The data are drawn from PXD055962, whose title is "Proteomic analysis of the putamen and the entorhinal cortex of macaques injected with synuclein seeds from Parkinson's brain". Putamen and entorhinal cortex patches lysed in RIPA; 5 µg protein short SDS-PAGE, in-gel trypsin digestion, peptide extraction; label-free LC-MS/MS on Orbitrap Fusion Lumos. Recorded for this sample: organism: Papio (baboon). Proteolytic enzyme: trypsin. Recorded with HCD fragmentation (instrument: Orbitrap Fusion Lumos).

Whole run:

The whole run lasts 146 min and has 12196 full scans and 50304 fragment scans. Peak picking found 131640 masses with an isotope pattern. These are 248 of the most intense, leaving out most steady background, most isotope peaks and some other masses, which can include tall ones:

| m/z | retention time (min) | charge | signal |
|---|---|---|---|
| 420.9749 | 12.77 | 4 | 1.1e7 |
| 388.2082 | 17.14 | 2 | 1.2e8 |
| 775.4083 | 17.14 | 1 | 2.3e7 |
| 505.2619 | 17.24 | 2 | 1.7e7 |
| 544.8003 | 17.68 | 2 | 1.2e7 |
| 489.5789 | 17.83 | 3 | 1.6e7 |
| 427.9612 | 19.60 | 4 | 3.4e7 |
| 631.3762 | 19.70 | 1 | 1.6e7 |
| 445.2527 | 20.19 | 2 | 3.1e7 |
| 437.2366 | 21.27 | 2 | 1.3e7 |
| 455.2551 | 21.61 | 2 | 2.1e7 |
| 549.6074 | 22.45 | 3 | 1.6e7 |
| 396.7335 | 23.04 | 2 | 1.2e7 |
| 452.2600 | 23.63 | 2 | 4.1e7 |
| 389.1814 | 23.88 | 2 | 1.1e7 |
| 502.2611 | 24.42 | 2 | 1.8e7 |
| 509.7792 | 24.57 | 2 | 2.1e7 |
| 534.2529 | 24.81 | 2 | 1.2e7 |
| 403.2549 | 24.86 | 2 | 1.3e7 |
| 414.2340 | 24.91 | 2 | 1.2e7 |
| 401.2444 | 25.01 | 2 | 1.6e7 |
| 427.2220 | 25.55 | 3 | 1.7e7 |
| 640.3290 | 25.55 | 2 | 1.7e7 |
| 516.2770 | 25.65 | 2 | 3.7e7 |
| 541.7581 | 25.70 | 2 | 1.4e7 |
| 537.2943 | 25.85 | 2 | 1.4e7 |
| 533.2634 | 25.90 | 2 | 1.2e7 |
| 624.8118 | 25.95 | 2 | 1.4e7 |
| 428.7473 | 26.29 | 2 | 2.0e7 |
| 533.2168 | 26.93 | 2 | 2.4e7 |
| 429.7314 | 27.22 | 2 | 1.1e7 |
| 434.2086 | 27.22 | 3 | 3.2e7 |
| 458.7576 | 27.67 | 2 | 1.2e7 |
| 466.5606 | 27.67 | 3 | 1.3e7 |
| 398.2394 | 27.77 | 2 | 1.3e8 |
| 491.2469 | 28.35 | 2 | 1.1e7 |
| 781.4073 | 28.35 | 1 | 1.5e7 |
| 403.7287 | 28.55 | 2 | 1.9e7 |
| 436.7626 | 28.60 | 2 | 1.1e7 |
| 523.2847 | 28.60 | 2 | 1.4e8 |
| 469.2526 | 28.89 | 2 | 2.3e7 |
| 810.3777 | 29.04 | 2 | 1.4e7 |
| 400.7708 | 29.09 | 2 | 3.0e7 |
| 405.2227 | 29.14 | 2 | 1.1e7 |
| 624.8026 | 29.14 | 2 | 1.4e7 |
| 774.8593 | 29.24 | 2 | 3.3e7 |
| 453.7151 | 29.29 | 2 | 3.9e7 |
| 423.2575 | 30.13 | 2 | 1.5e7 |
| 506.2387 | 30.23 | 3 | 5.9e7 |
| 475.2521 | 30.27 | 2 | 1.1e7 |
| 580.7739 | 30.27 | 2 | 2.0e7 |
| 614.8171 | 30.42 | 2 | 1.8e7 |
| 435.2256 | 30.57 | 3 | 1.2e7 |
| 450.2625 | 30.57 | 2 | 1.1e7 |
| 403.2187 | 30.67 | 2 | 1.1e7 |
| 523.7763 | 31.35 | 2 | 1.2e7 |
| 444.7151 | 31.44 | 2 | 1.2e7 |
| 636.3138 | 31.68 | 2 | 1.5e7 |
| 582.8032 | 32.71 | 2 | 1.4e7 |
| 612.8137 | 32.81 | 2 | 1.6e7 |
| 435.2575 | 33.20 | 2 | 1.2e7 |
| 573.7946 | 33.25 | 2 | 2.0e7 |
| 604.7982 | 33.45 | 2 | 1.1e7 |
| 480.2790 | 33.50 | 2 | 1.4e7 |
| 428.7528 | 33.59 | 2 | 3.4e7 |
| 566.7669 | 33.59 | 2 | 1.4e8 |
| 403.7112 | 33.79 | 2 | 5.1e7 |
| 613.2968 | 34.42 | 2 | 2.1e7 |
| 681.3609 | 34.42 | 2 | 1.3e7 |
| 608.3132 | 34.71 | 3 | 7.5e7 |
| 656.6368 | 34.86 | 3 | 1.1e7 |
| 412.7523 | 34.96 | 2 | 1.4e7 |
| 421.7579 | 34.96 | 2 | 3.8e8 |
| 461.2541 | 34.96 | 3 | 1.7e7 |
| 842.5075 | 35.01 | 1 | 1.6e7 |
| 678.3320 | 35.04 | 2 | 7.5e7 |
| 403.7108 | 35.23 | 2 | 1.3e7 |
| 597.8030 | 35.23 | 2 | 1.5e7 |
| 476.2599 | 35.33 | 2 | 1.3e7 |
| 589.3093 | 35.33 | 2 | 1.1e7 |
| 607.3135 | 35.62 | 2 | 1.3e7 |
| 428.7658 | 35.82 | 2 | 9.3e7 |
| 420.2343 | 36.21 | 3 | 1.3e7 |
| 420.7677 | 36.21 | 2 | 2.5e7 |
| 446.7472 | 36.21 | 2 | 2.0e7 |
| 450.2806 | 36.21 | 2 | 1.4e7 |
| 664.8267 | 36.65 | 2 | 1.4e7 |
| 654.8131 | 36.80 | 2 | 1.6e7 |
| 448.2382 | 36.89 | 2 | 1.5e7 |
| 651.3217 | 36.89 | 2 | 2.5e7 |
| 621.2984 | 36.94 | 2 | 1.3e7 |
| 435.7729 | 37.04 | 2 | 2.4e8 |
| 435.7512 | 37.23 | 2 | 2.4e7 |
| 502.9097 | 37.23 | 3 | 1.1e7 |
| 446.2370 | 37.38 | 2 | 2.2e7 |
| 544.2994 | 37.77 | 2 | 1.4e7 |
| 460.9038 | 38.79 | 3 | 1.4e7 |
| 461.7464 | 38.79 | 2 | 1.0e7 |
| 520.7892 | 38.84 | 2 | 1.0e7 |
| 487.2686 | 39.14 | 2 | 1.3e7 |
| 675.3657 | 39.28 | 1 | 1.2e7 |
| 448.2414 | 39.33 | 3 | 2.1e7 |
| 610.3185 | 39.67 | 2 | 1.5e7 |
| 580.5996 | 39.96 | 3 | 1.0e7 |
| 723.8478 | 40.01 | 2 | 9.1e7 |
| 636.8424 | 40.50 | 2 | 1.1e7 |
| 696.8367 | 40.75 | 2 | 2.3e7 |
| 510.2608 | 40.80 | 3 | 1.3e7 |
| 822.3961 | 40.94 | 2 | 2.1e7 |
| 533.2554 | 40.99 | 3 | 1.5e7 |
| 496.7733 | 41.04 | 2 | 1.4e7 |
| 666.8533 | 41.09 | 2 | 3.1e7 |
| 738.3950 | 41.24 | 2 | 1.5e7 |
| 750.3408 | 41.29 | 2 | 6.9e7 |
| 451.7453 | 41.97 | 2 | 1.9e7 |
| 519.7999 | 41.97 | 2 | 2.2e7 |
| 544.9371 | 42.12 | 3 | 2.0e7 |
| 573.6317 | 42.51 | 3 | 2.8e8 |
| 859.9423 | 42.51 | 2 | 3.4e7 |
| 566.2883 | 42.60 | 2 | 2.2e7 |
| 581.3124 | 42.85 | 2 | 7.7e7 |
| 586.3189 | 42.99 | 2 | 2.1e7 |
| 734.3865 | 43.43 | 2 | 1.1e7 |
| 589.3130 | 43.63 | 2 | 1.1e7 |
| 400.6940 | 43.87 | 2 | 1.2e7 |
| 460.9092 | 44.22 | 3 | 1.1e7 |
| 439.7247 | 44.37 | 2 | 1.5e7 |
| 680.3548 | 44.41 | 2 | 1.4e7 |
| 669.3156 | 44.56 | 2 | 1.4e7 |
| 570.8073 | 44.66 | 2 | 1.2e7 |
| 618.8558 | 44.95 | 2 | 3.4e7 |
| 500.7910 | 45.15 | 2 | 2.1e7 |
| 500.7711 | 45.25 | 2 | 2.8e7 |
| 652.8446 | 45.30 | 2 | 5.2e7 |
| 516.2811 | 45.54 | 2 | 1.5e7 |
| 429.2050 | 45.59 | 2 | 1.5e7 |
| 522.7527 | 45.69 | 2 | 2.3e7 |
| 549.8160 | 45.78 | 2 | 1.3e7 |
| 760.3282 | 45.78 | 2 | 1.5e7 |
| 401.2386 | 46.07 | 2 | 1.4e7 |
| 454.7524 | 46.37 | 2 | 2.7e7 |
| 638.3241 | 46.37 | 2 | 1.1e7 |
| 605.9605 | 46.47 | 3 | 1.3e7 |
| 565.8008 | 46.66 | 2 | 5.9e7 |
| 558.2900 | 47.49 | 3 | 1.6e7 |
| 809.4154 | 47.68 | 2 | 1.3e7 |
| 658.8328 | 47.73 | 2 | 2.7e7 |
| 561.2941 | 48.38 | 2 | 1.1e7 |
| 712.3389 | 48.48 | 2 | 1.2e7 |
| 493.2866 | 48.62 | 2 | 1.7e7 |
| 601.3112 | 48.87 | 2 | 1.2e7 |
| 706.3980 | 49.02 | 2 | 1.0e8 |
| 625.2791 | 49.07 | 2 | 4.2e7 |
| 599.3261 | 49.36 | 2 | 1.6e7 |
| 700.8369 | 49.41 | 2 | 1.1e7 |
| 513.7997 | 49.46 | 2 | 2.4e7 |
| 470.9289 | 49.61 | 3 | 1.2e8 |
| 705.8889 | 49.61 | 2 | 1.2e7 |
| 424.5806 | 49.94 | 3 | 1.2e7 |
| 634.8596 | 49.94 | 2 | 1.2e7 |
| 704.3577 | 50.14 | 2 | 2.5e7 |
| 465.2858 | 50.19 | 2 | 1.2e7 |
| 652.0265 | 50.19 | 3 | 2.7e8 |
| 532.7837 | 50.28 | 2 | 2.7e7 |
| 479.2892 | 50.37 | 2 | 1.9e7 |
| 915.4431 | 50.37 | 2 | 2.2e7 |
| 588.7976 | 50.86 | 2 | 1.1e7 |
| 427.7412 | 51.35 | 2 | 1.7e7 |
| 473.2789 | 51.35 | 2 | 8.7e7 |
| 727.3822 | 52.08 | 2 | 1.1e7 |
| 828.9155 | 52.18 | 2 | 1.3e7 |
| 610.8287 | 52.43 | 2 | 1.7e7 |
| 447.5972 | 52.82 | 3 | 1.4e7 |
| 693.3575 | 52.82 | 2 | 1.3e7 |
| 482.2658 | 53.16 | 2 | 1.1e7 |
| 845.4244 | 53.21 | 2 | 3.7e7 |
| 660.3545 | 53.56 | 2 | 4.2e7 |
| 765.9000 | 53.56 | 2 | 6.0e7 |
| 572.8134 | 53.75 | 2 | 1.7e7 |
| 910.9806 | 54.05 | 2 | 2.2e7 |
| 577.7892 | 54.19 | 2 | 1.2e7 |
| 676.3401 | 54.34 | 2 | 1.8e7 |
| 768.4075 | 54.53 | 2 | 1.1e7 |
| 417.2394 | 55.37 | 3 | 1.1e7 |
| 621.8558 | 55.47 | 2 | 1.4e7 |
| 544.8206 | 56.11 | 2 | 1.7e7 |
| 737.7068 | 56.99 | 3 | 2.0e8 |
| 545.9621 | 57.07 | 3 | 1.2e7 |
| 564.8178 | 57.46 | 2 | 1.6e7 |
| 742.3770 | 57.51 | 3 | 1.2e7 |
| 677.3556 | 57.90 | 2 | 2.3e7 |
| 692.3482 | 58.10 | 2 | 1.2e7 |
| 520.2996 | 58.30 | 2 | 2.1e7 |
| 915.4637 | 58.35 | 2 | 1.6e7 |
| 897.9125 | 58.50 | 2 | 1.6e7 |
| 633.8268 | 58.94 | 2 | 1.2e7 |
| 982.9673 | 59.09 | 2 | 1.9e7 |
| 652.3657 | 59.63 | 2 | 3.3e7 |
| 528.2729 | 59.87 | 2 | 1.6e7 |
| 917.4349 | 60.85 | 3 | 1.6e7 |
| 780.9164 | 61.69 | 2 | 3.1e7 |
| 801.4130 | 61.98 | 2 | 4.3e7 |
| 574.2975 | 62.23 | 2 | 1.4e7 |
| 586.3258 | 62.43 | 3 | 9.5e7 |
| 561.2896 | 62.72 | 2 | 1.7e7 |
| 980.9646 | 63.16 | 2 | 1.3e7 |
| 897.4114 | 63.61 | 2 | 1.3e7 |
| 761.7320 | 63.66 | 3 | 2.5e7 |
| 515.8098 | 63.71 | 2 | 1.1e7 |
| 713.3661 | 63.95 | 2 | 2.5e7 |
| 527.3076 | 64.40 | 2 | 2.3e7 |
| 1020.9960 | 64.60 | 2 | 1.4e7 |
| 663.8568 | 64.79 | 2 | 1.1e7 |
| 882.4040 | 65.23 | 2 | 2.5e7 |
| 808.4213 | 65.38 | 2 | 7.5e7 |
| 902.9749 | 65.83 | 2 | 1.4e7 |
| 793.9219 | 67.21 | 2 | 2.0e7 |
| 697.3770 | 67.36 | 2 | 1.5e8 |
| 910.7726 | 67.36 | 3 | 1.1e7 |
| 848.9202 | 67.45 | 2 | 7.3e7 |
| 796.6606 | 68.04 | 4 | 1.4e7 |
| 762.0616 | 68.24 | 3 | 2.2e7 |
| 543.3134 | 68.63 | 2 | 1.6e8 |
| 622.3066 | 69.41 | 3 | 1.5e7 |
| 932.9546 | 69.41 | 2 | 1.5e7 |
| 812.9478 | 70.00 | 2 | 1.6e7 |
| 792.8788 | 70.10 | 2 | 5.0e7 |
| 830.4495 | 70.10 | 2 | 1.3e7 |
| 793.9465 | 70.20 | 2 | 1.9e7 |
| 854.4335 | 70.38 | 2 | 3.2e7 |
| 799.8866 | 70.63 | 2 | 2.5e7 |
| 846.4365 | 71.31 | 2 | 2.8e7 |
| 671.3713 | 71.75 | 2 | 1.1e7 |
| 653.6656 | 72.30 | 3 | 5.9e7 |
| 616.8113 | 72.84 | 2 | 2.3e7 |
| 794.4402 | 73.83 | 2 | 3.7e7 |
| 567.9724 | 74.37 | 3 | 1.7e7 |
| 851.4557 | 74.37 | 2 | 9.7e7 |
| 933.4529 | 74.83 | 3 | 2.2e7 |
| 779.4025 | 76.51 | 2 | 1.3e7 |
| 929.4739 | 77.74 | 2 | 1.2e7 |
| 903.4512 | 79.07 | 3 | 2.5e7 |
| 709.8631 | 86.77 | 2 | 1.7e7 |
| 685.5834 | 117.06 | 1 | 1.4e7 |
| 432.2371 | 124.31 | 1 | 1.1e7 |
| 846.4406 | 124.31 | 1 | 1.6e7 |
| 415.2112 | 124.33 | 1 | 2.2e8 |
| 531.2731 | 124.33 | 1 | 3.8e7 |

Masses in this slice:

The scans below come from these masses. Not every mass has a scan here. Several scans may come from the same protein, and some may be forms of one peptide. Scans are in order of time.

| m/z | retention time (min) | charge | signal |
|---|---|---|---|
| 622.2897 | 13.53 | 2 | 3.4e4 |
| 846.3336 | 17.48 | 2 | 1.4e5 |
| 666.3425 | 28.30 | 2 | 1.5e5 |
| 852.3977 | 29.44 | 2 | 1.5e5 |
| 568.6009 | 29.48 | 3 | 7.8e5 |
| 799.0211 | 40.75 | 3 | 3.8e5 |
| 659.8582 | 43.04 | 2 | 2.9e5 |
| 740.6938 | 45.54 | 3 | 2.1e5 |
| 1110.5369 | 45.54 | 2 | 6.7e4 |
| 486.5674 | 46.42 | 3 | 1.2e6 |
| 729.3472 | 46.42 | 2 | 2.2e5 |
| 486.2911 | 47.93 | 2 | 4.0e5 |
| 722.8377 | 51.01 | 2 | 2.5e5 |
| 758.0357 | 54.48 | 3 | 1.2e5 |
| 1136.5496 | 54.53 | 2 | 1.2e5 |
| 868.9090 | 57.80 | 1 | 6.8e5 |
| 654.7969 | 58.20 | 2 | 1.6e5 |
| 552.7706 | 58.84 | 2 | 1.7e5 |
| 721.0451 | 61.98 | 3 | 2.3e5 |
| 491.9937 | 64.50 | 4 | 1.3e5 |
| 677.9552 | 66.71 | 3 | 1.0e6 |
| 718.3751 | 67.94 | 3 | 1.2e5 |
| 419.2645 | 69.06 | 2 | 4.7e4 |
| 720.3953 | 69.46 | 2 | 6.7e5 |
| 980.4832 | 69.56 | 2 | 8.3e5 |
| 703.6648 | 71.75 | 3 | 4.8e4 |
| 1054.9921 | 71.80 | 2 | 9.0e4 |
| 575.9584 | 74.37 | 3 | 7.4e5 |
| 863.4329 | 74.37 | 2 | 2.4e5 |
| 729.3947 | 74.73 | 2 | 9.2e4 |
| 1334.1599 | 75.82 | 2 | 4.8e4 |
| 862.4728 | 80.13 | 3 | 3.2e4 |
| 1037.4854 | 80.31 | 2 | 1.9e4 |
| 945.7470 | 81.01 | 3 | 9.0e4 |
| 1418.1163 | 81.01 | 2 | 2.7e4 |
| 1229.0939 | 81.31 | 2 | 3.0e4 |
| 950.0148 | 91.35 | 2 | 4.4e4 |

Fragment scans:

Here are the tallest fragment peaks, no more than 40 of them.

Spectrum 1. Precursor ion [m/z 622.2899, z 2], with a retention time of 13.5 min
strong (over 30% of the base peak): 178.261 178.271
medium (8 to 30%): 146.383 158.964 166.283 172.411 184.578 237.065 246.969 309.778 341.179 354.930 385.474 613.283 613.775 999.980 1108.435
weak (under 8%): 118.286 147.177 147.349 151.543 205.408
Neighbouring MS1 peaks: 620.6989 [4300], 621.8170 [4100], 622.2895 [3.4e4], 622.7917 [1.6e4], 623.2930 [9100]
Identified fragments: nothing assigned
Shortlist: none found

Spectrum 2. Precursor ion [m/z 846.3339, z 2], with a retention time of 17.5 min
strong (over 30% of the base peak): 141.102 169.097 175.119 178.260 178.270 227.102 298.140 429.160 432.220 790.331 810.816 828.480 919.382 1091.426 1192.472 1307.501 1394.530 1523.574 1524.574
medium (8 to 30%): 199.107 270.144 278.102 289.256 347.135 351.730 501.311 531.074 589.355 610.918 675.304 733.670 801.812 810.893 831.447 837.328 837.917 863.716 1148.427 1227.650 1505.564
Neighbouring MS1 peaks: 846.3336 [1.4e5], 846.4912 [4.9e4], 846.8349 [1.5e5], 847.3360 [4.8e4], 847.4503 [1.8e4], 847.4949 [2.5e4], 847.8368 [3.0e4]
Identified fragments: 175.119 -> y_1, 432.220 -> y_3, 675.304 -> y_5, 790.331 -> y_6, 919.382 -> y_7, 1091.426 -> y_9, 1192.472 -> y_10, 1307.501 -> y_11, 1394.530 -> y_12, 1523.574 -> y_13, 810.816 -> y_14^2+, 169.097 -> b_2, 298.140 -> b_3, 1505.564 -> y_13-18, 801.812 -> y_14-18^2+, 141.102 -> a_2, 270.144 -> a_3, 837.328 -> precursor-18^2+, 199.107 -> PE-28 internal, 227.102 -> PE internal, 429.160 -> PESD internal, 1524.574 -> y_13 M+1
Shortlist:
  APESDTGDEDQDQER	99%
Protein: Erythrocyte membrane protein band 4.1 like 1 (EPB41L1, A0A2I3M5V1, Papio anubis)

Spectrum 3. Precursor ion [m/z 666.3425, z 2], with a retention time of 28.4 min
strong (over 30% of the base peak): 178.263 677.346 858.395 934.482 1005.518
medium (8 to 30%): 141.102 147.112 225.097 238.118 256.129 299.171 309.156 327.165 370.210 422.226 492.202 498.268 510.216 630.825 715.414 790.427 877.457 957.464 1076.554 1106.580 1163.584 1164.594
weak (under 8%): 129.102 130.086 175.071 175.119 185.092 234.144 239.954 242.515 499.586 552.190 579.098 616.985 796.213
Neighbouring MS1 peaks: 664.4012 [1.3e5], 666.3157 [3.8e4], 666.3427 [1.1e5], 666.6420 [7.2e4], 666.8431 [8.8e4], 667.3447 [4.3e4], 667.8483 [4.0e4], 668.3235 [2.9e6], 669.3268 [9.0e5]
Identified fragments: 147.112 -> y_1, 234.144 -> y_2, 422.226 -> y_4, 677.346 -> y_7, 790.427 -> y_8, 877.457 -> y_9, 934.482 -> y_10, 1005.518 -> y_11, 1076.554 -> y_12, 1163.584 -> y_13, 630.825 -> y_14^2+, 256.129 -> b_3, 327.165 -> b_4, 129.102 -> y_1-18, 130.086 -> y_1-17, 238.118 -> b_3-18, 309.156 -> b_4-18, 141.102 -> a_2, 299.171 -> a_4, 185.092 -> PS internal, 1164.594 -> y_13 M+1
Shortlist:
  APSAAGSLPSASTSK	99%
Protein: Charged multivesicular body protein 2B (CHMP2B, A0A096MTQ9, Papio anubis)

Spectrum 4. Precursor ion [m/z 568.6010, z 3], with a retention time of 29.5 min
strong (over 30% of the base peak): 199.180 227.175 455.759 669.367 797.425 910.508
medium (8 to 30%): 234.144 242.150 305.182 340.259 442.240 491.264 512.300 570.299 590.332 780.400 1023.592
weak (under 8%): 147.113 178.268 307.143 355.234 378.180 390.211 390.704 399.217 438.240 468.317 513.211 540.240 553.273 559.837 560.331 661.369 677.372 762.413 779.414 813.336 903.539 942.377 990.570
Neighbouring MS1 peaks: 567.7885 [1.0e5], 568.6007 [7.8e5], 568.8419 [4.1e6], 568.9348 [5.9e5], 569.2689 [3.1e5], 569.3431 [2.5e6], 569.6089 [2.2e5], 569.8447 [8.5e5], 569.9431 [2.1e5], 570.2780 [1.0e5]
Identified fragments: 147.113 -> y_1, 307.143 -> y_2, 378.180 -> y_3, 491.264 -> y_4, 590.332 -> y_5, 661.369 -> y_6, 762.413 -> y_7, 540.240 -> b_5, 813.336 -> b_8, 942.377 -> b_9, 513.211 -> b_10-18^2+
Shortlist:
  SSEHVSEGETAVLAC(+57.02)K	90%
Protein: Basigin (BSG, A0A2I3LHK2, Papio anubis)

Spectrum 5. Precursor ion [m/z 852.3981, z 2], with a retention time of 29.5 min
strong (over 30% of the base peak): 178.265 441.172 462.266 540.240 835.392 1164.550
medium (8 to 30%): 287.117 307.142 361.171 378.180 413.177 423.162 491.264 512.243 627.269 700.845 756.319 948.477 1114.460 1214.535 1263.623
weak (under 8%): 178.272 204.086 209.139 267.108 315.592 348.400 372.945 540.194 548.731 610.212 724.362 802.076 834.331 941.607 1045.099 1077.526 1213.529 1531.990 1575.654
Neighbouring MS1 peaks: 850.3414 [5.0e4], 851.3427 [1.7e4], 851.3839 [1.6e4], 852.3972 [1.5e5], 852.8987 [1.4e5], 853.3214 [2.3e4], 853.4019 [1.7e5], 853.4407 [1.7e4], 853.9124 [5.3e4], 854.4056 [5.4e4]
The same neutral mass as scan 4, in a different charge state and at about the same time. The peaks in common include scan 4's b_5, y_2, y_3 and y_4.
Identified fragments: 307.142 -> y_2, 378.180 -> y_3, 491.264 -> y_4, 948.477 -> y_9, 1077.526 -> y_10, 1164.550 -> y_11, 1263.623 -> y_12, 700.845 -> y_13^2+, 441.172 -> b_4, 540.240 -> b_5, 627.269 -> b_6, 756.319 -> b_7, 1114.460 -> b_11, 1213.529 -> b_12, 423.162 -> b_4-18, 548.731 -> b_11-18^2+, 413.177 -> a_4, 512.243 -> a_5, 267.108 -> EH internal
Shortlist:
  SSEHVSEGETAVLAC(+57.02)K	99%
Protein: Basigin (BSG, A0A2I3LHK2, Papio anubis)

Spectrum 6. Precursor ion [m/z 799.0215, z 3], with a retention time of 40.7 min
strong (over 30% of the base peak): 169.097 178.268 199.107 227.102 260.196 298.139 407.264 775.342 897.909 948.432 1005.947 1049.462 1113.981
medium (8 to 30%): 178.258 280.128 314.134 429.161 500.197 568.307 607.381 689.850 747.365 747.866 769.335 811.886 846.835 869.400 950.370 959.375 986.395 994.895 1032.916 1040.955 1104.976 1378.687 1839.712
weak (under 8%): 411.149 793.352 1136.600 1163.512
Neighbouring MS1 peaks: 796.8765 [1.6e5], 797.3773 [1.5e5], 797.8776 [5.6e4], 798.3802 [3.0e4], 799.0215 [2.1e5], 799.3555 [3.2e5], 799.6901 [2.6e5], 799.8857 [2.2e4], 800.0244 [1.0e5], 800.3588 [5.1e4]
Against scan 2, this peptide measures about 703.39 Da heavier. Recurring here: that scan's b_2 and b_3. Shifted by that mass: that scan's y_5 to 1378.687 (y_11 here).
Identified fragments: 260.196 -> y_2, 407.264 -> y_3, 607.381 -> y_5, 568.307 -> y_9^2+, 1378.687 -> y_11, 689.850 -> y_11^2+, 747.365 -> y_12^2+, 811.886 -> y_13^2+, 869.400 -> y_14^2+, 897.909 -> y_15^2+, 948.432 -> y_16^2+, 1005.947 -> y_17^2+, 1049.462 -> y_18^2+, 1113.981 -> y_19^2+, 775.342 -> y_20^3+, 169.097 -> b_2, 298.139 -> b_3, 500.197 -> b_5, 994.895 -> b_18^2+, 1040.955 -> y_18-17^2+, 1104.976 -> y_19-18^2+, 280.128 -> b_3-18, 986.395 -> b_18-17^2+, 793.352 -> precursor-17^3+, 199.107 -> PE-28 internal, 227.102 -> PE internal, 314.134 -> PES internal, 429.161 -> PESD internal, 747.866 -> y_12^2+ M+1
Shortlist:
  APESDTGDEDQDQERDTVFLK	99%
Protein: Erythrocyte membrane protein band 4.1 like 1 (EPB41L1, A0A2I3M5V1, Papio anubis)

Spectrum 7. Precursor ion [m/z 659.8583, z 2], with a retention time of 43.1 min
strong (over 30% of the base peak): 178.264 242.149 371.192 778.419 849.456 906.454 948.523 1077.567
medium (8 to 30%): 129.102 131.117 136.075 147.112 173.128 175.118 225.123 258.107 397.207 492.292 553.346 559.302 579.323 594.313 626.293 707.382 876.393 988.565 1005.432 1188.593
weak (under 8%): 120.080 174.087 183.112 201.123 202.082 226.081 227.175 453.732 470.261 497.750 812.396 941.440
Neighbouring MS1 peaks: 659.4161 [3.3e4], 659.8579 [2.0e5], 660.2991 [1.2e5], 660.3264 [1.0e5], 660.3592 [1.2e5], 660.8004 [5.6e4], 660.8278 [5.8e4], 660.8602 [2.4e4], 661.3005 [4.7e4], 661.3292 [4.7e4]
Identified fragments: 175.118 -> y_1, 492.292 -> y_4, 579.323 -> y_5, 707.382 -> y_6, 778.419 -> y_7, 849.456 -> y_8, 948.523 -> y_9, 1077.567 -> y_10, 242.149 -> b_2, 371.192 -> b_3, 470.261 -> b_4, 1188.593 -> y_11-17, 225.123 -> b_2-17, 258.107 -> QE internal, 120.080 -> imm. F
Shortlist:
  IQEVAAQSGFIR	99%
Protein: Long-chain-fatty-acid--CoA ligase ACSBG1 (ACSBG1, A0A8I5R9E9, Papio anubis)

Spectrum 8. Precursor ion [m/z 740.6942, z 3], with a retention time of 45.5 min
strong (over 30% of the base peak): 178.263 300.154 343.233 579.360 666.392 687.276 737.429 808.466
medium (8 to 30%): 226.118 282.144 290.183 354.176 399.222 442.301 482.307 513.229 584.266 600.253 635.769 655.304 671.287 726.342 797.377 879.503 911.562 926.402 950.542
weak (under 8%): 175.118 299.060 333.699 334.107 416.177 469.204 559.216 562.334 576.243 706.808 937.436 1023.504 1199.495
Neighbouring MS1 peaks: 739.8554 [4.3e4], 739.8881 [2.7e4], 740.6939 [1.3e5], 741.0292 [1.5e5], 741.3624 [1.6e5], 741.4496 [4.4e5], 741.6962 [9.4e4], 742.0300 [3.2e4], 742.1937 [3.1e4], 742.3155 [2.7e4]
Identified fragments: 175.118 -> y_1, 482.307 -> y_4, 579.360 -> y_5, 290.183 -> y_5^2+, 666.392 -> y_6, 333.699 -> y_6^2+, 737.429 -> y_7, 808.466 -> y_8, 879.503 -> y_9, 950.542 -> y_10, 334.107 -> b_3, 559.216 -> b_5, 687.276 -> b_6, 926.402 -> b_9, 1199.495 -> b_12, 562.334 -> y_5-17, 226.118 -> PQ internal, 282.144 -> SPP internal, 354.176 -> PQQ internal, 469.204 -> DPQQ internal, 513.229 -> PAASEG internal
Shortlist:
  MSDPQQPAASEGAAAAASPPPLR	99%
Protein: Synaptic vesicle membrane protein VAT-1 homolog (VAT1, A0A096P5X1, Papio anubis)

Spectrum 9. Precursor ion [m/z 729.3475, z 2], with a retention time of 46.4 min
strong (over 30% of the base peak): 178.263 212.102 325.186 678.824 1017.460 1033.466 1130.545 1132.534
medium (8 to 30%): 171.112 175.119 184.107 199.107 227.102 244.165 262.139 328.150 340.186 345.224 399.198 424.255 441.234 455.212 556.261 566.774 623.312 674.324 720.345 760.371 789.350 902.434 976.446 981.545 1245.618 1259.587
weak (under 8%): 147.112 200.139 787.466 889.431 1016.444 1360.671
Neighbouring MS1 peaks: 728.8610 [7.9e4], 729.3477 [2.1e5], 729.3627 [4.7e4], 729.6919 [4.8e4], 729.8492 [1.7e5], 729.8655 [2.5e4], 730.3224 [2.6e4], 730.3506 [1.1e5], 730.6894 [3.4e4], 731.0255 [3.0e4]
Identified fragments: 147.112 -> y_1, 262.139 -> y_2, 399.198 -> y_3, 674.324 -> y_5, 789.350 -> y_6, 902.434 -> y_7, 1017.460 -> y_8, 1130.545 -> y_9, 1259.587 -> y_10, 678.824 -> y_11^2+, 199.107 -> b_2, 328.150 -> b_3, 441.234 -> b_4, 556.261 -> b_5, 171.112 -> a_2, 720.345 -> precursor-18^2+, 340.186 -> PEL internal, 455.212 -> PELD internal
Shortlist:
  TPELDLDQFHDK	99%
Protein: Calnexin (CANX, A0A096MNZ8, Papio anubis)

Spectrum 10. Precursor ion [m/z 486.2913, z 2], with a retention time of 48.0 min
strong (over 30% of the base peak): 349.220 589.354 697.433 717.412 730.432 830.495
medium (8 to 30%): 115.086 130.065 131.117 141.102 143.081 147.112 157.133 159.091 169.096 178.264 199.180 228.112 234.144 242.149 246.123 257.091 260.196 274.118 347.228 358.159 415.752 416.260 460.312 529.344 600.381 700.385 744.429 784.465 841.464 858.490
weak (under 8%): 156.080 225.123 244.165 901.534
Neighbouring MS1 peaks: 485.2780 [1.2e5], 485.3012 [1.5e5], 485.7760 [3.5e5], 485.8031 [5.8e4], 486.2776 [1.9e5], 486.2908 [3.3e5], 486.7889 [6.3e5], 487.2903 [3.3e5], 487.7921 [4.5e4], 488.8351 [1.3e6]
Identified fragments: 147.112 -> y_1, 260.196 -> y_2, 730.432 -> y_6, 858.490 -> y_7, 242.149 -> b_2, 841.464 -> y_7-17, 225.123 -> b_2-17
Shortlist:
  IQDIEILK	98%
Protein: Leucine-rich glioma-inactivated protein 1 (LGI1, A0A2I3MHY1, Papio anubis)
Another precursor seems to contribute: AALQELLSK, charge 2, m/z 486.79; its peaks: 143.081 -> b_2, 234.144 -> y_2, 347.228 -> y_3, 460.312 -> y_4, 589.354 -> y_5, 717.412 -> y_6, 830.495 -> y_7, 901.534 -> y_8

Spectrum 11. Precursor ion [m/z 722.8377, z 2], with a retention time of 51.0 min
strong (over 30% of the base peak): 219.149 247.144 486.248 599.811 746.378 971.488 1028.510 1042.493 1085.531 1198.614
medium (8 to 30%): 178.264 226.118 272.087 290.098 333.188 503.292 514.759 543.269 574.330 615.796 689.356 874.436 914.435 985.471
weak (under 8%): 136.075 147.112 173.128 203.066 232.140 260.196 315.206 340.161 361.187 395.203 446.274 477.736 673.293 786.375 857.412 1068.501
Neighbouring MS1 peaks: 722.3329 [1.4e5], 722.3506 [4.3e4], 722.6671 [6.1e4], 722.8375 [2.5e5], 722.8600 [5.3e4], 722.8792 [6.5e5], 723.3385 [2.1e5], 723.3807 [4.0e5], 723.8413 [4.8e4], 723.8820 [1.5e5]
Identified fragments: 232.140 -> y_2, 395.203 -> y_3, 673.293 -> y_5, 786.375 -> y_6, 857.412 -> y_7, 914.435 -> y_8, 985.471 -> y_9, 1042.493 -> y_10, 203.066 -> b_2, 290.098 -> b_3, 272.087 -> b_3-18, 136.075 -> imm. Y
Shortlist:
  SDSIGAGALYDYGR	99%
Protein: NADH-ubiquinone oxidoreductase chain 6 (ND6, K9MUH0, Papio anubis)

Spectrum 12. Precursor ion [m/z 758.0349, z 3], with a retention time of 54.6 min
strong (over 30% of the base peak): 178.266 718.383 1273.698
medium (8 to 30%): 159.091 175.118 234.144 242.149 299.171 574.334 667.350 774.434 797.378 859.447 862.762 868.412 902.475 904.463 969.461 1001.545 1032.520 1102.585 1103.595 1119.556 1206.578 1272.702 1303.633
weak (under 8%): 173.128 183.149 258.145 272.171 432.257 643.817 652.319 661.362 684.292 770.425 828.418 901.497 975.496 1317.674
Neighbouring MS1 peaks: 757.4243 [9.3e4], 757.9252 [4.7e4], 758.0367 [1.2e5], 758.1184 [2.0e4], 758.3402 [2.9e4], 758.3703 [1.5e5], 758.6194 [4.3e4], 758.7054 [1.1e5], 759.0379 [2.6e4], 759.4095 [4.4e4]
Identified fragments: 175.118 -> y_1, 432.257 -> y_4, 574.334 -> y_6, 661.362 -> y_7, 718.383 -> y_8, 904.463 -> y_9, 975.496 -> y_10, 1032.520 -> y_11, 1119.556 -> y_12, 1206.578 -> y_13, 1303.633 -> y_14, 652.319 -> y_14^2+, 684.292 -> b_7, 797.378 -> b_8, 868.412 -> b_9, 969.461 -> b_10, 258.145 -> SLG internal, 299.171 -> GQL internal, 159.091 -> imm. W
Shortlist:
  NPAESGQLATPSSGAWGSAASLGR	99%
Protein: Proline rich transmembrane protein 3 (PRRT3, A0A096MQJ0, Papio anubis)

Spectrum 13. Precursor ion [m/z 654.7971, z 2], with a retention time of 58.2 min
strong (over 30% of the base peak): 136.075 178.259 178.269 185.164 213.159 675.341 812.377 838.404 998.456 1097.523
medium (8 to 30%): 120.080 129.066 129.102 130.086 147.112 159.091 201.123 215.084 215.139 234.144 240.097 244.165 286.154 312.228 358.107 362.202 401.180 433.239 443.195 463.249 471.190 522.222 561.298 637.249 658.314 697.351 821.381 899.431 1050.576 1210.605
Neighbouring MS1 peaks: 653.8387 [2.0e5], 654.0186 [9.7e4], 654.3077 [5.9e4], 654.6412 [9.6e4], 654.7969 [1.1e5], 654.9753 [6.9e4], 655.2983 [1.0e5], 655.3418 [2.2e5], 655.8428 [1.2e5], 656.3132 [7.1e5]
Identified fragments: 147.112 -> y_1, 234.144 -> y_2, 362.202 -> y_3, 433.239 -> y_4, 561.298 -> y_5, 675.341 -> y_6, 838.404 -> y_7, 358.107 -> b_3, 471.190 -> b_4, 129.102 -> y_1-18, 130.086 -> y_1-17, 658.314 -> y_6-17, 821.381 -> y_7-17, 215.084 -> a_2, 443.195 -> a_4, 136.075 -> imm. Y
Shortlist:
  C(+39.99)VDLYNQAQSK	70%
Protein: Growth arrest-specific protein 7 (GAS7, A0A2I3MEC7, Papio anubis), if the peptide is right

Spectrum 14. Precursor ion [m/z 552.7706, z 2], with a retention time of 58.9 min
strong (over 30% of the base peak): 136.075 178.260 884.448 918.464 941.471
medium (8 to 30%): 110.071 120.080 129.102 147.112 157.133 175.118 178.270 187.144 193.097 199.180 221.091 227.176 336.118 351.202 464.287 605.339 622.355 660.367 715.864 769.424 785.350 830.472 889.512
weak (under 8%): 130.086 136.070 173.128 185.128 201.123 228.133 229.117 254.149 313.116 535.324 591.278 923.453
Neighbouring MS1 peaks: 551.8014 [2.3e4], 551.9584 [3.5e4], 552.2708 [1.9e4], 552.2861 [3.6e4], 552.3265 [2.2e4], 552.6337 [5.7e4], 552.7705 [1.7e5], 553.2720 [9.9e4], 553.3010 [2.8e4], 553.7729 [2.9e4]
Identified fragments: 147.112 -> y_1, 351.202 -> y_3, 464.287 -> y_4, 535.324 -> y_5, 622.355 -> y_6, 769.424 -> y_7, 884.448 -> y_8, 941.471 -> y_9, 221.091 -> b_2, 336.118 -> b_3, 129.102 -> y_1-18, 130.086 -> y_1-17, 923.453 -> y_9-18, 193.097 -> a_2, 157.133 -> AL-28 internal, 185.128 -> AL internal, 120.080 -> imm. F, 136.075 -> imm. Y
Shortlist:
  YGDFSALGFK	99%
Protein: Long-chain-fatty-acid--CoA ligase ACSBG1 (ACSBG1, A0A8I5R9E9, Papio anubis)

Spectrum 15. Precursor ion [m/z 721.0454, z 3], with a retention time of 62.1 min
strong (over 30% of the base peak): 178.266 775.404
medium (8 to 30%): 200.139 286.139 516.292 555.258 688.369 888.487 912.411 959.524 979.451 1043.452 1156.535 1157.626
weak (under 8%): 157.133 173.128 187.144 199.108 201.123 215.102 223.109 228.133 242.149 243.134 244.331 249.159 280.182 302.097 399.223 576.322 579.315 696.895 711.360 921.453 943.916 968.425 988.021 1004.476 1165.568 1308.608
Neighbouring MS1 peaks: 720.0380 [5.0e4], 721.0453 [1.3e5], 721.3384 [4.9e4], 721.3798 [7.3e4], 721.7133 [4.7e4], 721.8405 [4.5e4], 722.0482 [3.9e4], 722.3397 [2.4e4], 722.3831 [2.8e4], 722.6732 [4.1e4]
Identified fragments: 688.369 -> y_6, 775.404 -> y_7, 888.487 -> y_8, 959.524 -> y_9, 1157.626 -> y_11, 579.315 -> y_11^2+, 228.133 -> b_2, 200.139 -> a_2
Shortlist:
  NLGSTALSPYPTAISGLQSQR	90%
Protein: Voltage-dependent L-type calcium channel subunit beta-4 (CACNB4, A0A2I3M9B2, Papio anubis)

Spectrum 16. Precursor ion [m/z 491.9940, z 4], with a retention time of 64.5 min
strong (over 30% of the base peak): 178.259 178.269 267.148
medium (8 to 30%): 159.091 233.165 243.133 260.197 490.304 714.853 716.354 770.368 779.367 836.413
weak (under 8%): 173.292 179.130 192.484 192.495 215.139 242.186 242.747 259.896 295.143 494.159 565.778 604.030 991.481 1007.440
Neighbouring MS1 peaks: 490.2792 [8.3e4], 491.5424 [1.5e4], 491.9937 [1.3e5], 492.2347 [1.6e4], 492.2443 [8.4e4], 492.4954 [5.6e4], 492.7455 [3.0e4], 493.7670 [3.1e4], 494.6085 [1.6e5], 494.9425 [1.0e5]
Identified fragments: nothing assigned
Shortlist: unidentified

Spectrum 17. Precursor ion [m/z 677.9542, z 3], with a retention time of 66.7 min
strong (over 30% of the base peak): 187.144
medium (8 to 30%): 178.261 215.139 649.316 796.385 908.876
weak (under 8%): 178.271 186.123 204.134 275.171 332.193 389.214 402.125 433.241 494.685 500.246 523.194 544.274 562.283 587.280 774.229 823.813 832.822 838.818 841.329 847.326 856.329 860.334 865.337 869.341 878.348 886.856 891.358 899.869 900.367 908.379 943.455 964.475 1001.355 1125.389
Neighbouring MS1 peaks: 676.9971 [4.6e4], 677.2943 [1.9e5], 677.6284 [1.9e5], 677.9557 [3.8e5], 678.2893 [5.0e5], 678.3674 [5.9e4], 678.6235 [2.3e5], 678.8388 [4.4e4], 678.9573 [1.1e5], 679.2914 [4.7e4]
Identified fragments: 908.379 -> y_16^2+, 899.869 -> y_16-17^2+, 900.367 -> y_16-17^2+ M+1
Shortlist:
  ESGEEYESGSGSNSWE(+14.02)RK	5%
  ESGEEYESGSGSNSWER(+14.02)K	5%
  ESGE(+14.02)EYESGSGSNSWERK	5%
  ESGEE(+14.02)YESGSGSNSWERK	5%
Protein: Filaggrin-2 (FLG2, Q5D862, Homo sapiens), a common contaminant, if the peptide is right

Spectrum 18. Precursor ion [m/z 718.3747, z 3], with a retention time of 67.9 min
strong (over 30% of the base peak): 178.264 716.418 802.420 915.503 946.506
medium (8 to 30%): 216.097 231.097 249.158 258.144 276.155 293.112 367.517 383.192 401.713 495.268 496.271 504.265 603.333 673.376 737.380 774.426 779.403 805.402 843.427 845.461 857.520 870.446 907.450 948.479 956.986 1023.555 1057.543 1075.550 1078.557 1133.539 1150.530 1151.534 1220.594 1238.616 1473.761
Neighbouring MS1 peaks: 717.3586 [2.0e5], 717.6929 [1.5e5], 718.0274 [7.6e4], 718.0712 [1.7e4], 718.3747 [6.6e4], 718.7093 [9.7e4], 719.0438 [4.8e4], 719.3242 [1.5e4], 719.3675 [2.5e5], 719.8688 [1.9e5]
Identified fragments: 276.155 -> y_2, 504.265 -> y_4, 603.333 -> y_5, 716.418 -> y_6, 845.461 -> y_7, 946.506 -> y_8, 1075.550 -> y_9, 1238.616 -> y_10, 802.420 -> b_7, 401.713 -> b_7^2+, 915.503 -> b_8, 1078.557 -> b_9, 258.144 -> y_2-18, 1057.543 -> y_9-18, 1220.594 -> y_10-18, 774.426 -> a_7, 231.097 -> ET internal, 293.112 -> YE internal
Shortlist:
  HHISIAE(+14.02)IYETELVDIEK	25%
Protein: NSF attachment protein alpha (NAPA, A0A0A0MX36, Papio anubis), if the peptide is right

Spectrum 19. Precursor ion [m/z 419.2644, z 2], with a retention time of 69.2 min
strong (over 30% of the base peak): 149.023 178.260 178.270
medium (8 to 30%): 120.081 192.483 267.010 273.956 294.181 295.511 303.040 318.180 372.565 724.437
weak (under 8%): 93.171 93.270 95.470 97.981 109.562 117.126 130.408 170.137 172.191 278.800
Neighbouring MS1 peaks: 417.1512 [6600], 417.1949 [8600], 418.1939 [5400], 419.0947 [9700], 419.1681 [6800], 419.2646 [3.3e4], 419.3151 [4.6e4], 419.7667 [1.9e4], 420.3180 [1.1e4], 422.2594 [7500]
Identified fragments: 294.181 -> y_2, 724.437 -> y_6, 318.180 -> b_3, 120.081 -> imm. F
Shortlist:
  IGFLLFK	90%
Protein: G protein-coupled receptor kinase (GRK3, A0A8I5R4Y3, Papio anubis)

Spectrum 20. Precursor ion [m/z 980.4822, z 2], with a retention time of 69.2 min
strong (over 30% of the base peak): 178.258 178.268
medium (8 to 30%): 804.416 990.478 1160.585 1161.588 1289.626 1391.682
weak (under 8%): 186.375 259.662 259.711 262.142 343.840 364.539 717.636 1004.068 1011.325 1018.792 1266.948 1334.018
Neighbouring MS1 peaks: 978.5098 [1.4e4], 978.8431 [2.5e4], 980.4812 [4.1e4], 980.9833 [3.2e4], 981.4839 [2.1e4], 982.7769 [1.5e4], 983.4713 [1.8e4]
Identified fragments: 804.416 -> y_6, 990.478 -> y_8, 1160.585 -> y_10, 1289.626 -> y_11, 1161.588 -> y_10 M+1
Shortlist:
  LVNQDTEGIGEIC(+57.02)LWGR	90%
Protein: Long-chain-fatty-acid--CoA ligase ACSBG1 (ACSBG1, A0A8I5R9E9, Papio anubis)

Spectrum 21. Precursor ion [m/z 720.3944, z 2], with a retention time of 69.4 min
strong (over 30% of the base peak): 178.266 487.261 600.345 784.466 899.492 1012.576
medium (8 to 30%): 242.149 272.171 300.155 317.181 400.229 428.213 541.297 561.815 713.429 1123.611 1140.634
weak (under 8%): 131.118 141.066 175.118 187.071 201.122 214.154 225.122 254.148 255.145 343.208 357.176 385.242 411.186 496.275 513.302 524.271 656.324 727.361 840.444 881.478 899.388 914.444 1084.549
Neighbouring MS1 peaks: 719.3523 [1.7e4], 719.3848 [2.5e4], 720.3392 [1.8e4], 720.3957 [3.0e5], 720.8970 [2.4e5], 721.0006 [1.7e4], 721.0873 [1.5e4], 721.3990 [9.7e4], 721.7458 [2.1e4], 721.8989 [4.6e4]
Identified fragments: 175.118 -> y_1, 272.171 -> y_2, 343.208 -> y_3, 400.229 -> y_4, 487.261 -> y_5, 600.345 -> y_6, 713.429 -> y_7, 784.466 -> y_8, 899.492 -> y_9, 1012.576 -> y_10, 1140.634 -> y_11, 187.071 -> b_2, 300.155 -> b_3, 428.213 -> b_4, 541.297 -> b_5, 656.324 -> b_6, 727.361 -> b_7, 840.444 -> b_8, 255.145 -> y_2-17, 881.478 -> y_9-18, 1123.611 -> y_11-17, 561.815 -> y_11-18^2+, 411.186 -> b_4-17, 524.271 -> b_5-17, 513.302 -> a_5, 201.122 -> LS internal, 214.154 -> IQ-28 internal, 242.149 -> IQ internal, 357.176 -> DIQ internal, 385.242 -> ALLS internal
Shortlist:
  ADIQLDALLSGAPR	99%
Protein: Basigin (BSG, A0A2I3LHK2, Papio anubis)

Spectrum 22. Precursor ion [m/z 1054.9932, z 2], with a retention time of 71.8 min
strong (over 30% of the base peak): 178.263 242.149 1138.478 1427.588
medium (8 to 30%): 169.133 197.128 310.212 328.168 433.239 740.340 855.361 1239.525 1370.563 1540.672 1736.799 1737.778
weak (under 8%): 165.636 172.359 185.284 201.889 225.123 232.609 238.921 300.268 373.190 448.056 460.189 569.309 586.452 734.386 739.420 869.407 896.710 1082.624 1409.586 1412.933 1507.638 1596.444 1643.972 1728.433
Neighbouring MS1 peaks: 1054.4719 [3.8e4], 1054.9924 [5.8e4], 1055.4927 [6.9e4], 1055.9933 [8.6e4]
Identified fragments: 433.239 -> y_4, 740.340 -> y_6, 855.361 -> y_7, 1138.478 -> y_10, 1239.525 -> y_11, 1370.563 -> y_12, 1427.588 -> y_13, 1540.672 -> y_14, 1736.799 -> y_16, 242.149 -> b_2, 373.190 -> b_3, 569.309 -> b_5, 739.420 -> b_7, 1409.586 -> y_13-18, 225.123 -> b_2-17, 169.133 -> PV-28 internal, 197.128 -> PV internal, 310.212 -> PVL internal, 328.168 -> MPV internal
Shortlist:
  LQMPVLGMTPADDFC(+57.02)QGTK	99%
Protein: Dihydropyrimidinase-related protein 4 (DPYSL4, A0A096NSV5, Papio anubis)

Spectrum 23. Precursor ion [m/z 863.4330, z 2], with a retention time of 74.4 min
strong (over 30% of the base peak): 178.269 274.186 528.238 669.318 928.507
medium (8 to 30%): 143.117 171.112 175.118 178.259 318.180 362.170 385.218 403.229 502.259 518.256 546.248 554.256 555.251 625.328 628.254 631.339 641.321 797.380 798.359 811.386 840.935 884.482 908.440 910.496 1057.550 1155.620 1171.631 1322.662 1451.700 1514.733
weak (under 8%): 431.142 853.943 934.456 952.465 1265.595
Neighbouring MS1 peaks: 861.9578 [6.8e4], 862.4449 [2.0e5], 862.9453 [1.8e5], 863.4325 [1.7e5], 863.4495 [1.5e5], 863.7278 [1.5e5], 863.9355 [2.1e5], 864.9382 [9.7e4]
Identified fragments: 175.118 -> y_1, 274.186 -> y_2, 403.229 -> y_3, 518.256 -> y_4, 631.339 -> y_5, 928.507 -> y_8, 1057.550 -> y_9, 171.112 -> b_2, 318.180 -> b_3, 669.318 -> b_6, 798.359 -> b_7, 385.218 -> y_3-18, 910.496 -> y_8-18, 143.117 -> a_2, 641.321 -> a_6
Shortlist:
  AVFVDLEPTVIDEVR and an aluminium ion in place of three protons (+23.958 Da), position not fixed by the fragments	90%
Protein: Tubulin alpha chain (A0A096P3B3, Papio anubis)

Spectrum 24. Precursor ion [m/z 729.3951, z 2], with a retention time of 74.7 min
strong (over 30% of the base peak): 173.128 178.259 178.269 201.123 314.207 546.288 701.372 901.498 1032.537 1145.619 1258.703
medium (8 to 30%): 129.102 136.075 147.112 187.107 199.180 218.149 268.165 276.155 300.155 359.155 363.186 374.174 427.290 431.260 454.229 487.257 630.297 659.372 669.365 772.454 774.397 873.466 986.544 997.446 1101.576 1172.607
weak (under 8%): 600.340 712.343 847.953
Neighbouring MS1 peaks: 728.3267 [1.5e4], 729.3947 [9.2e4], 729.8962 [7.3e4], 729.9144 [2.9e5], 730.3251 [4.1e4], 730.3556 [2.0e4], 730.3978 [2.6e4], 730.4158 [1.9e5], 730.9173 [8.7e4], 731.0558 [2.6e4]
Identified fragments: 147.112 -> y_1, 276.155 -> y_2, 774.397 -> y_6, 873.466 -> y_7, 986.544 -> y_8, 1101.576 -> y_9, 1172.607 -> y_10, 129.102 -> y_1-18, 268.165 -> b_3-18, 454.229 -> b_5-18
Shortlist:
  ATLADIVEQLQEK	90%
Protein: Spectrin beta, non-erythrocytic 4 (SPTBN4, A0A0A0MV35, Papio anubis)

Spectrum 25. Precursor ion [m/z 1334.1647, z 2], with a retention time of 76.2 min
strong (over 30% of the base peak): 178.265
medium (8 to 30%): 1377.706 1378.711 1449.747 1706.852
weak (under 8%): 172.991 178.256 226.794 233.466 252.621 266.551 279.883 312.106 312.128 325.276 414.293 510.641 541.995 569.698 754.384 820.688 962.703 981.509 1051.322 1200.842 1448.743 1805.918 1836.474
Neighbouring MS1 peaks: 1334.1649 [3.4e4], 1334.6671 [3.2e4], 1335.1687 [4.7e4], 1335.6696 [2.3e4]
Identified fragments: 754.384 -> y_8, 981.509 -> y_11, 1377.706 -> y_15, 1448.743 -> y_16, 1378.711 -> y_15 M+1
Shortlist:
  SIELDGTFVGAEAPGELGGLGPGPAEAR	60%
Protein: Solute carrier family 8 member A2 (SLC8A2, A0A0A0MXD4, Papio anubis), if the peptide is right

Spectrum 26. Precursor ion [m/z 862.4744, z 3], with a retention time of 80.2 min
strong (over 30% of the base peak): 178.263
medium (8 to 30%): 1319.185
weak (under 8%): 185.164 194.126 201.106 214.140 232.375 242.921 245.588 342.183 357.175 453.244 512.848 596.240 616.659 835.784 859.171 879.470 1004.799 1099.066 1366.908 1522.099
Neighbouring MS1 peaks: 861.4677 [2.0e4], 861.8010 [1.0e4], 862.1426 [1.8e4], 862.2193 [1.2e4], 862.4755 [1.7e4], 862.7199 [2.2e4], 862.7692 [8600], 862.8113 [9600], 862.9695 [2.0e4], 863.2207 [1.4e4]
Identified fragments: nothing assigned
Shortlist: no reliable match

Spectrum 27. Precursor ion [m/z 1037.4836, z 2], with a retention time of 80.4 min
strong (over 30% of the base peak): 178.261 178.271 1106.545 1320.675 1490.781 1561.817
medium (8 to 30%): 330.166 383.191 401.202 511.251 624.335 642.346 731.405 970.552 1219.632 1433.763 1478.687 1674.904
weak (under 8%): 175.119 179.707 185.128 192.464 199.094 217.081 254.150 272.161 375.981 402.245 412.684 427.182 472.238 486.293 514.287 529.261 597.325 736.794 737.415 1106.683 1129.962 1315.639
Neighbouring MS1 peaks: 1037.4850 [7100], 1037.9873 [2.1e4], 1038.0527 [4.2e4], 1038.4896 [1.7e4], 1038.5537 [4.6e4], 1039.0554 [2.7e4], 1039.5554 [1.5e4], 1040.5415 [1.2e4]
Identified fragments: 175.119 -> y_1, 970.552 -> y_8, 1315.639 -> y_11, 1478.687 -> y_12
Shortlist:
  YDFGIYDDDPEIITLER	70%
Protein: DnaJ homolog subfamily C member 10 (DNAJC10, A0A8I5R1F0, Papio anubis), if the peptide is right
Another precursor seems to contribute: ALSEIAGITLPYDTLDQVR, charge 2, m/z 1038.05; its peaks: 185.128 -> b_2, 272.161 -> b_3, 401.202 -> b_4, 402.245 -> y_3, 514.287 -> b_5, 642.346 -> b_7, 731.405 -> y_6, 1106.545 -> y_9, 1219.632 -> y_10, 1320.675 -> y_11, 1433.763 -> y_12, 1490.781 -> y_13, 1561.817 -> y_14, 1674.904 -> y_15

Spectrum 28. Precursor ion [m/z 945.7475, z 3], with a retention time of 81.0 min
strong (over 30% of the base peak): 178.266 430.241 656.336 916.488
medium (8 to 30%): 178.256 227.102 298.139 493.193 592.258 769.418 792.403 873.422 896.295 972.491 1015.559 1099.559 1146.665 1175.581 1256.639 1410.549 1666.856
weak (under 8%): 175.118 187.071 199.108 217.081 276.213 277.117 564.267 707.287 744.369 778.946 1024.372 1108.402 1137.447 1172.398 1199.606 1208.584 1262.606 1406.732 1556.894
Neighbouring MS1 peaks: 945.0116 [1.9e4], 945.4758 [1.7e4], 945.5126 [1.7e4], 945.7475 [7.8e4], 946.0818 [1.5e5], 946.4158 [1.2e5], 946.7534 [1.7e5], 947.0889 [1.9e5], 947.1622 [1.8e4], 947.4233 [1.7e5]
Identified fragments: 175.118 -> y_1, 430.241 -> y_4, 656.336 -> y_6, 769.418 -> y_7, 916.488 -> y_8, 1015.559 -> y_9, 1175.581 -> y_10, 1262.606 -> y_11, 217.081 -> b_2, 493.193 -> b_4, 592.258 -> b_5, 707.287 -> b_6, 1024.372 -> b_9, 1137.447 -> b_10, 1410.549 -> b_13, 564.267 -> a_5, 187.071 -> GE internal, 199.108 -> PT internal, 227.102 -> PE internal, 277.117 -> FE internal
Shortlist:
  TDFEVDSDDLSGEYSC(+57.02)VFLPEPTGR	99%
Protein: Basigin (BSG, A0A2I3LHK2, Papio anubis)

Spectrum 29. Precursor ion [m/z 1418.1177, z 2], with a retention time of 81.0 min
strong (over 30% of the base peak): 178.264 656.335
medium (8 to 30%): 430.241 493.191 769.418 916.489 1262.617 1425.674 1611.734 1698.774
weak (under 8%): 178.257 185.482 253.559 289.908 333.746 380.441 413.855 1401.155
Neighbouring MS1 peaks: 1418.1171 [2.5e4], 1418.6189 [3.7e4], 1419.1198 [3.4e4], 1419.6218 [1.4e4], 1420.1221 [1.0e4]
Same neutral mass as scan 28, in a different charge state and at about the same time. The peaks in common include that scan's b_4, y_4, y_6, y_7, y_8 and y_11.
Identified fragments: 430.241 -> y_4, 656.335 -> y_6, 769.418 -> y_7, 916.489 -> y_8, 1262.617 -> y_11, 1425.674 -> y_12, 1611.734 -> y_14, 1698.774 -> y_15, 493.191 -> b_4
Shortlist:
  TDFEVDSDDLSGEYSC(+57.02)VFLPEPTGR	90%
Protein: Basigin (BSG, A0A2I3LHK2, Papio anubis)

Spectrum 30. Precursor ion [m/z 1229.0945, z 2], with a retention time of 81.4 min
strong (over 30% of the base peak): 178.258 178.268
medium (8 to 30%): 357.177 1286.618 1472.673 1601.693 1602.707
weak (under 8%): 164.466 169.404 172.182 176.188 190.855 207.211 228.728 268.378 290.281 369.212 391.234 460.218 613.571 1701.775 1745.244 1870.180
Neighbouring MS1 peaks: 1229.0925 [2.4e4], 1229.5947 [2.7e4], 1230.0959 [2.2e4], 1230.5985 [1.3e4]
Identified fragments: 391.234 -> y_3, 1286.618 -> y_11, 1472.673 -> y_13, 1601.693 -> y_14, 1602.707 -> y_14 M+1
Shortlist:
  ISSLDQLVEGESYVC(+57.02)GSIEPFK	60%
Protein: Serine/threonine-protein kinase DCLK1 (DCLK1, A0A2I3MD97, Papio anubis), if the peptide is right

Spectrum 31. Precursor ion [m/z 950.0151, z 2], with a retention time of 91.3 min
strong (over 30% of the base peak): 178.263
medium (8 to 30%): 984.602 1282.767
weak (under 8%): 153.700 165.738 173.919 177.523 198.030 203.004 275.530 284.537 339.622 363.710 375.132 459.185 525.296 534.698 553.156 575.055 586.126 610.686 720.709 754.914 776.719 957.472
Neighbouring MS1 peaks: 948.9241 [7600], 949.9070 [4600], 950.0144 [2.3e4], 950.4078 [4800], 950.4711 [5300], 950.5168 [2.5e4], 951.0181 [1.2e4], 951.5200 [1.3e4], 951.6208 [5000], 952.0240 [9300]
Identified fragments: 984.602 -> y_9, 1282.767 -> y_12, 375.132 -> b_3
Shortlist:
  MDQLEGQLLAQVLALEK	60%
Protein: Neuronal pentraxin receptor (NPTXR, A0A096NK41, Papio anubis), if the peptide is right

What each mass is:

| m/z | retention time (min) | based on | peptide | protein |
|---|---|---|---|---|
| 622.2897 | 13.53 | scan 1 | no label | - |
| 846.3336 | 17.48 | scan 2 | APESDTGDEDQDQER | EPB41L1 |
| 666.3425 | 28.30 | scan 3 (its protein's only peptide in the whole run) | APSAAGSLPSASTSK | CHMP2B (rests on one peptide) |
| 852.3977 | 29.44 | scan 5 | SSEHVSEGETAVLAC(+57.02)K | BSG |
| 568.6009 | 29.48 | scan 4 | SSEHVSEGETAVLAC(+57.02)K | BSG |
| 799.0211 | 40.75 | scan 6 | APESDTGDEDQDQERDTVFLK | EPB41L1 |
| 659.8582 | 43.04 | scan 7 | IQEVAAQSGFIR | ACSBG1 |
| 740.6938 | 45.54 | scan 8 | MSDPQQPAASEGAAAAASPPPLR | VAT1 |
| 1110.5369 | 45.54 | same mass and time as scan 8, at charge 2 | MSDPQQPAASEGAAAAASPPPLR | VAT1 |
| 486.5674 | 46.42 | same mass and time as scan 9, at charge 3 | TPELDLDQFHDK | CANX |
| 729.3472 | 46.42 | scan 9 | TPELDLDQFHDK | CANX |
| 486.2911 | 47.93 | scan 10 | IQDIEILK | LGI1 |
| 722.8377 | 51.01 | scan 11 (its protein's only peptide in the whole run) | SDSIGAGALYDYGR | ND6 (rests on one peptide) |
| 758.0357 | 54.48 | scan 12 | NPAESGQLATPSSGAWGSAASLGR | PRRT3 |
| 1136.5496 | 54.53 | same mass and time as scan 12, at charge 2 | NPAESGQLATPSSGAWGSAASLGR | PRRT3 |
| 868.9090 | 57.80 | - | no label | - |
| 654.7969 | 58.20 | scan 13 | C(+39.99)VDLYNQAQSK (uncertain) | GAS7, if the peptide is right |
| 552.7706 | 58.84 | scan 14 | YGDFSALGFK | ACSBG1 |
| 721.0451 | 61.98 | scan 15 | NLGSTALSPYPTAISGLQSQR | CACNB4 |
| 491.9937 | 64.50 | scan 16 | no label | - |
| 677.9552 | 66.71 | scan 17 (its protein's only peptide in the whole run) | ESGEEYESGSGSNSWE(+14.02)RK (only a guess) | FLG2 of Homo sapiens, a contaminant, if the peptide is right (rests on one peptide) |
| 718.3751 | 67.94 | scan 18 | HHISIAE(+14.02)IYETELVDIEK (only a guess) | NAPA, if the peptide is right |
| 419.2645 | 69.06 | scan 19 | IGFLLFK | GRK3 |
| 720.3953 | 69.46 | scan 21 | ADIQLDALLSGAPR | BSG |
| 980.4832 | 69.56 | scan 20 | LVNQDTEGIGEIC(+57.02)LWGR | ACSBG1 |
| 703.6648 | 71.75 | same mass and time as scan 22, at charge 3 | LQMPVLGMTPADDFC(+57.02)QGTK | DPYSL4 |
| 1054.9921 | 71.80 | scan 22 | LQMPVLGMTPADDFC(+57.02)QGTK | DPYSL4 |
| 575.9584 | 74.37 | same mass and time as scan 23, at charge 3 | AVFVDLEPTVIDEVR + an aluminium ion in place of three protons (+23.958 Da) (site open) | Tubulin alpha chain (A0A096P3B3) |
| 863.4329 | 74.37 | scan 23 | AVFVDLEPTVIDEVR plus an aluminium ion in place of three protons (+23.958 Da), site not determined | Tubulin alpha chain (A0A096P3B3) |
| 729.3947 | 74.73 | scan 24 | ATLADIVEQLQEK | SPTBN4 |
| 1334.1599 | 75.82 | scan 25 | SIELDGTFVGAEAPGELGGLGPGPAEAR (uncertain) | SLC8A2, if the peptide is right |
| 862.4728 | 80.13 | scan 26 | no label | - |
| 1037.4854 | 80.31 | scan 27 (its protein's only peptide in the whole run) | YDFGIYDDDPEIITLER (uncertain) | DNAJC10, if the peptide is right (rests on one peptide) |
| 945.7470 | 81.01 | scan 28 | TDFEVDSDDLSGEYSC(+57.02)VFLPEPTGR | BSG |
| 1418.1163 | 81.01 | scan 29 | TDFEVDSDDLSGEYSC(+57.02)VFLPEPTGR | BSG |
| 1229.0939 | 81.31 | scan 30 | ISSLDQLVEGESYVC(+57.02)GSIEPFK (uncertain) | DCLK1, if the peptide is right |
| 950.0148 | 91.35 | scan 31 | MDQLEGQLLAQVLALEK (uncertain) | NPTXR, if the peptide is right |

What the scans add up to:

- Scans 2 and 6: 2 peptides of Erythrocyte membrane protein band 4.1 like 1 (EPB41L1, A0A2I3M5V1, Papio anubis). These scans cover residues 1254-1274 of its 1559 residues.
- Scans 4, 5, 21, 28 and 29: 3 peptides of Basigin (BSG, A0A2I3LHK2, Papio anubis). These scans cover residues 241-279 and 285-300 of its 442 residues.
- Scans 7, 14 and 20: 3 peptides of Long-chain-fatty-acid--CoA ligase ACSBG1 (ACSBG1, A0A8I5R9E9, Papio anubis). These scans cover residues 151-160, 421-432 and 542-558 of its 758 residues.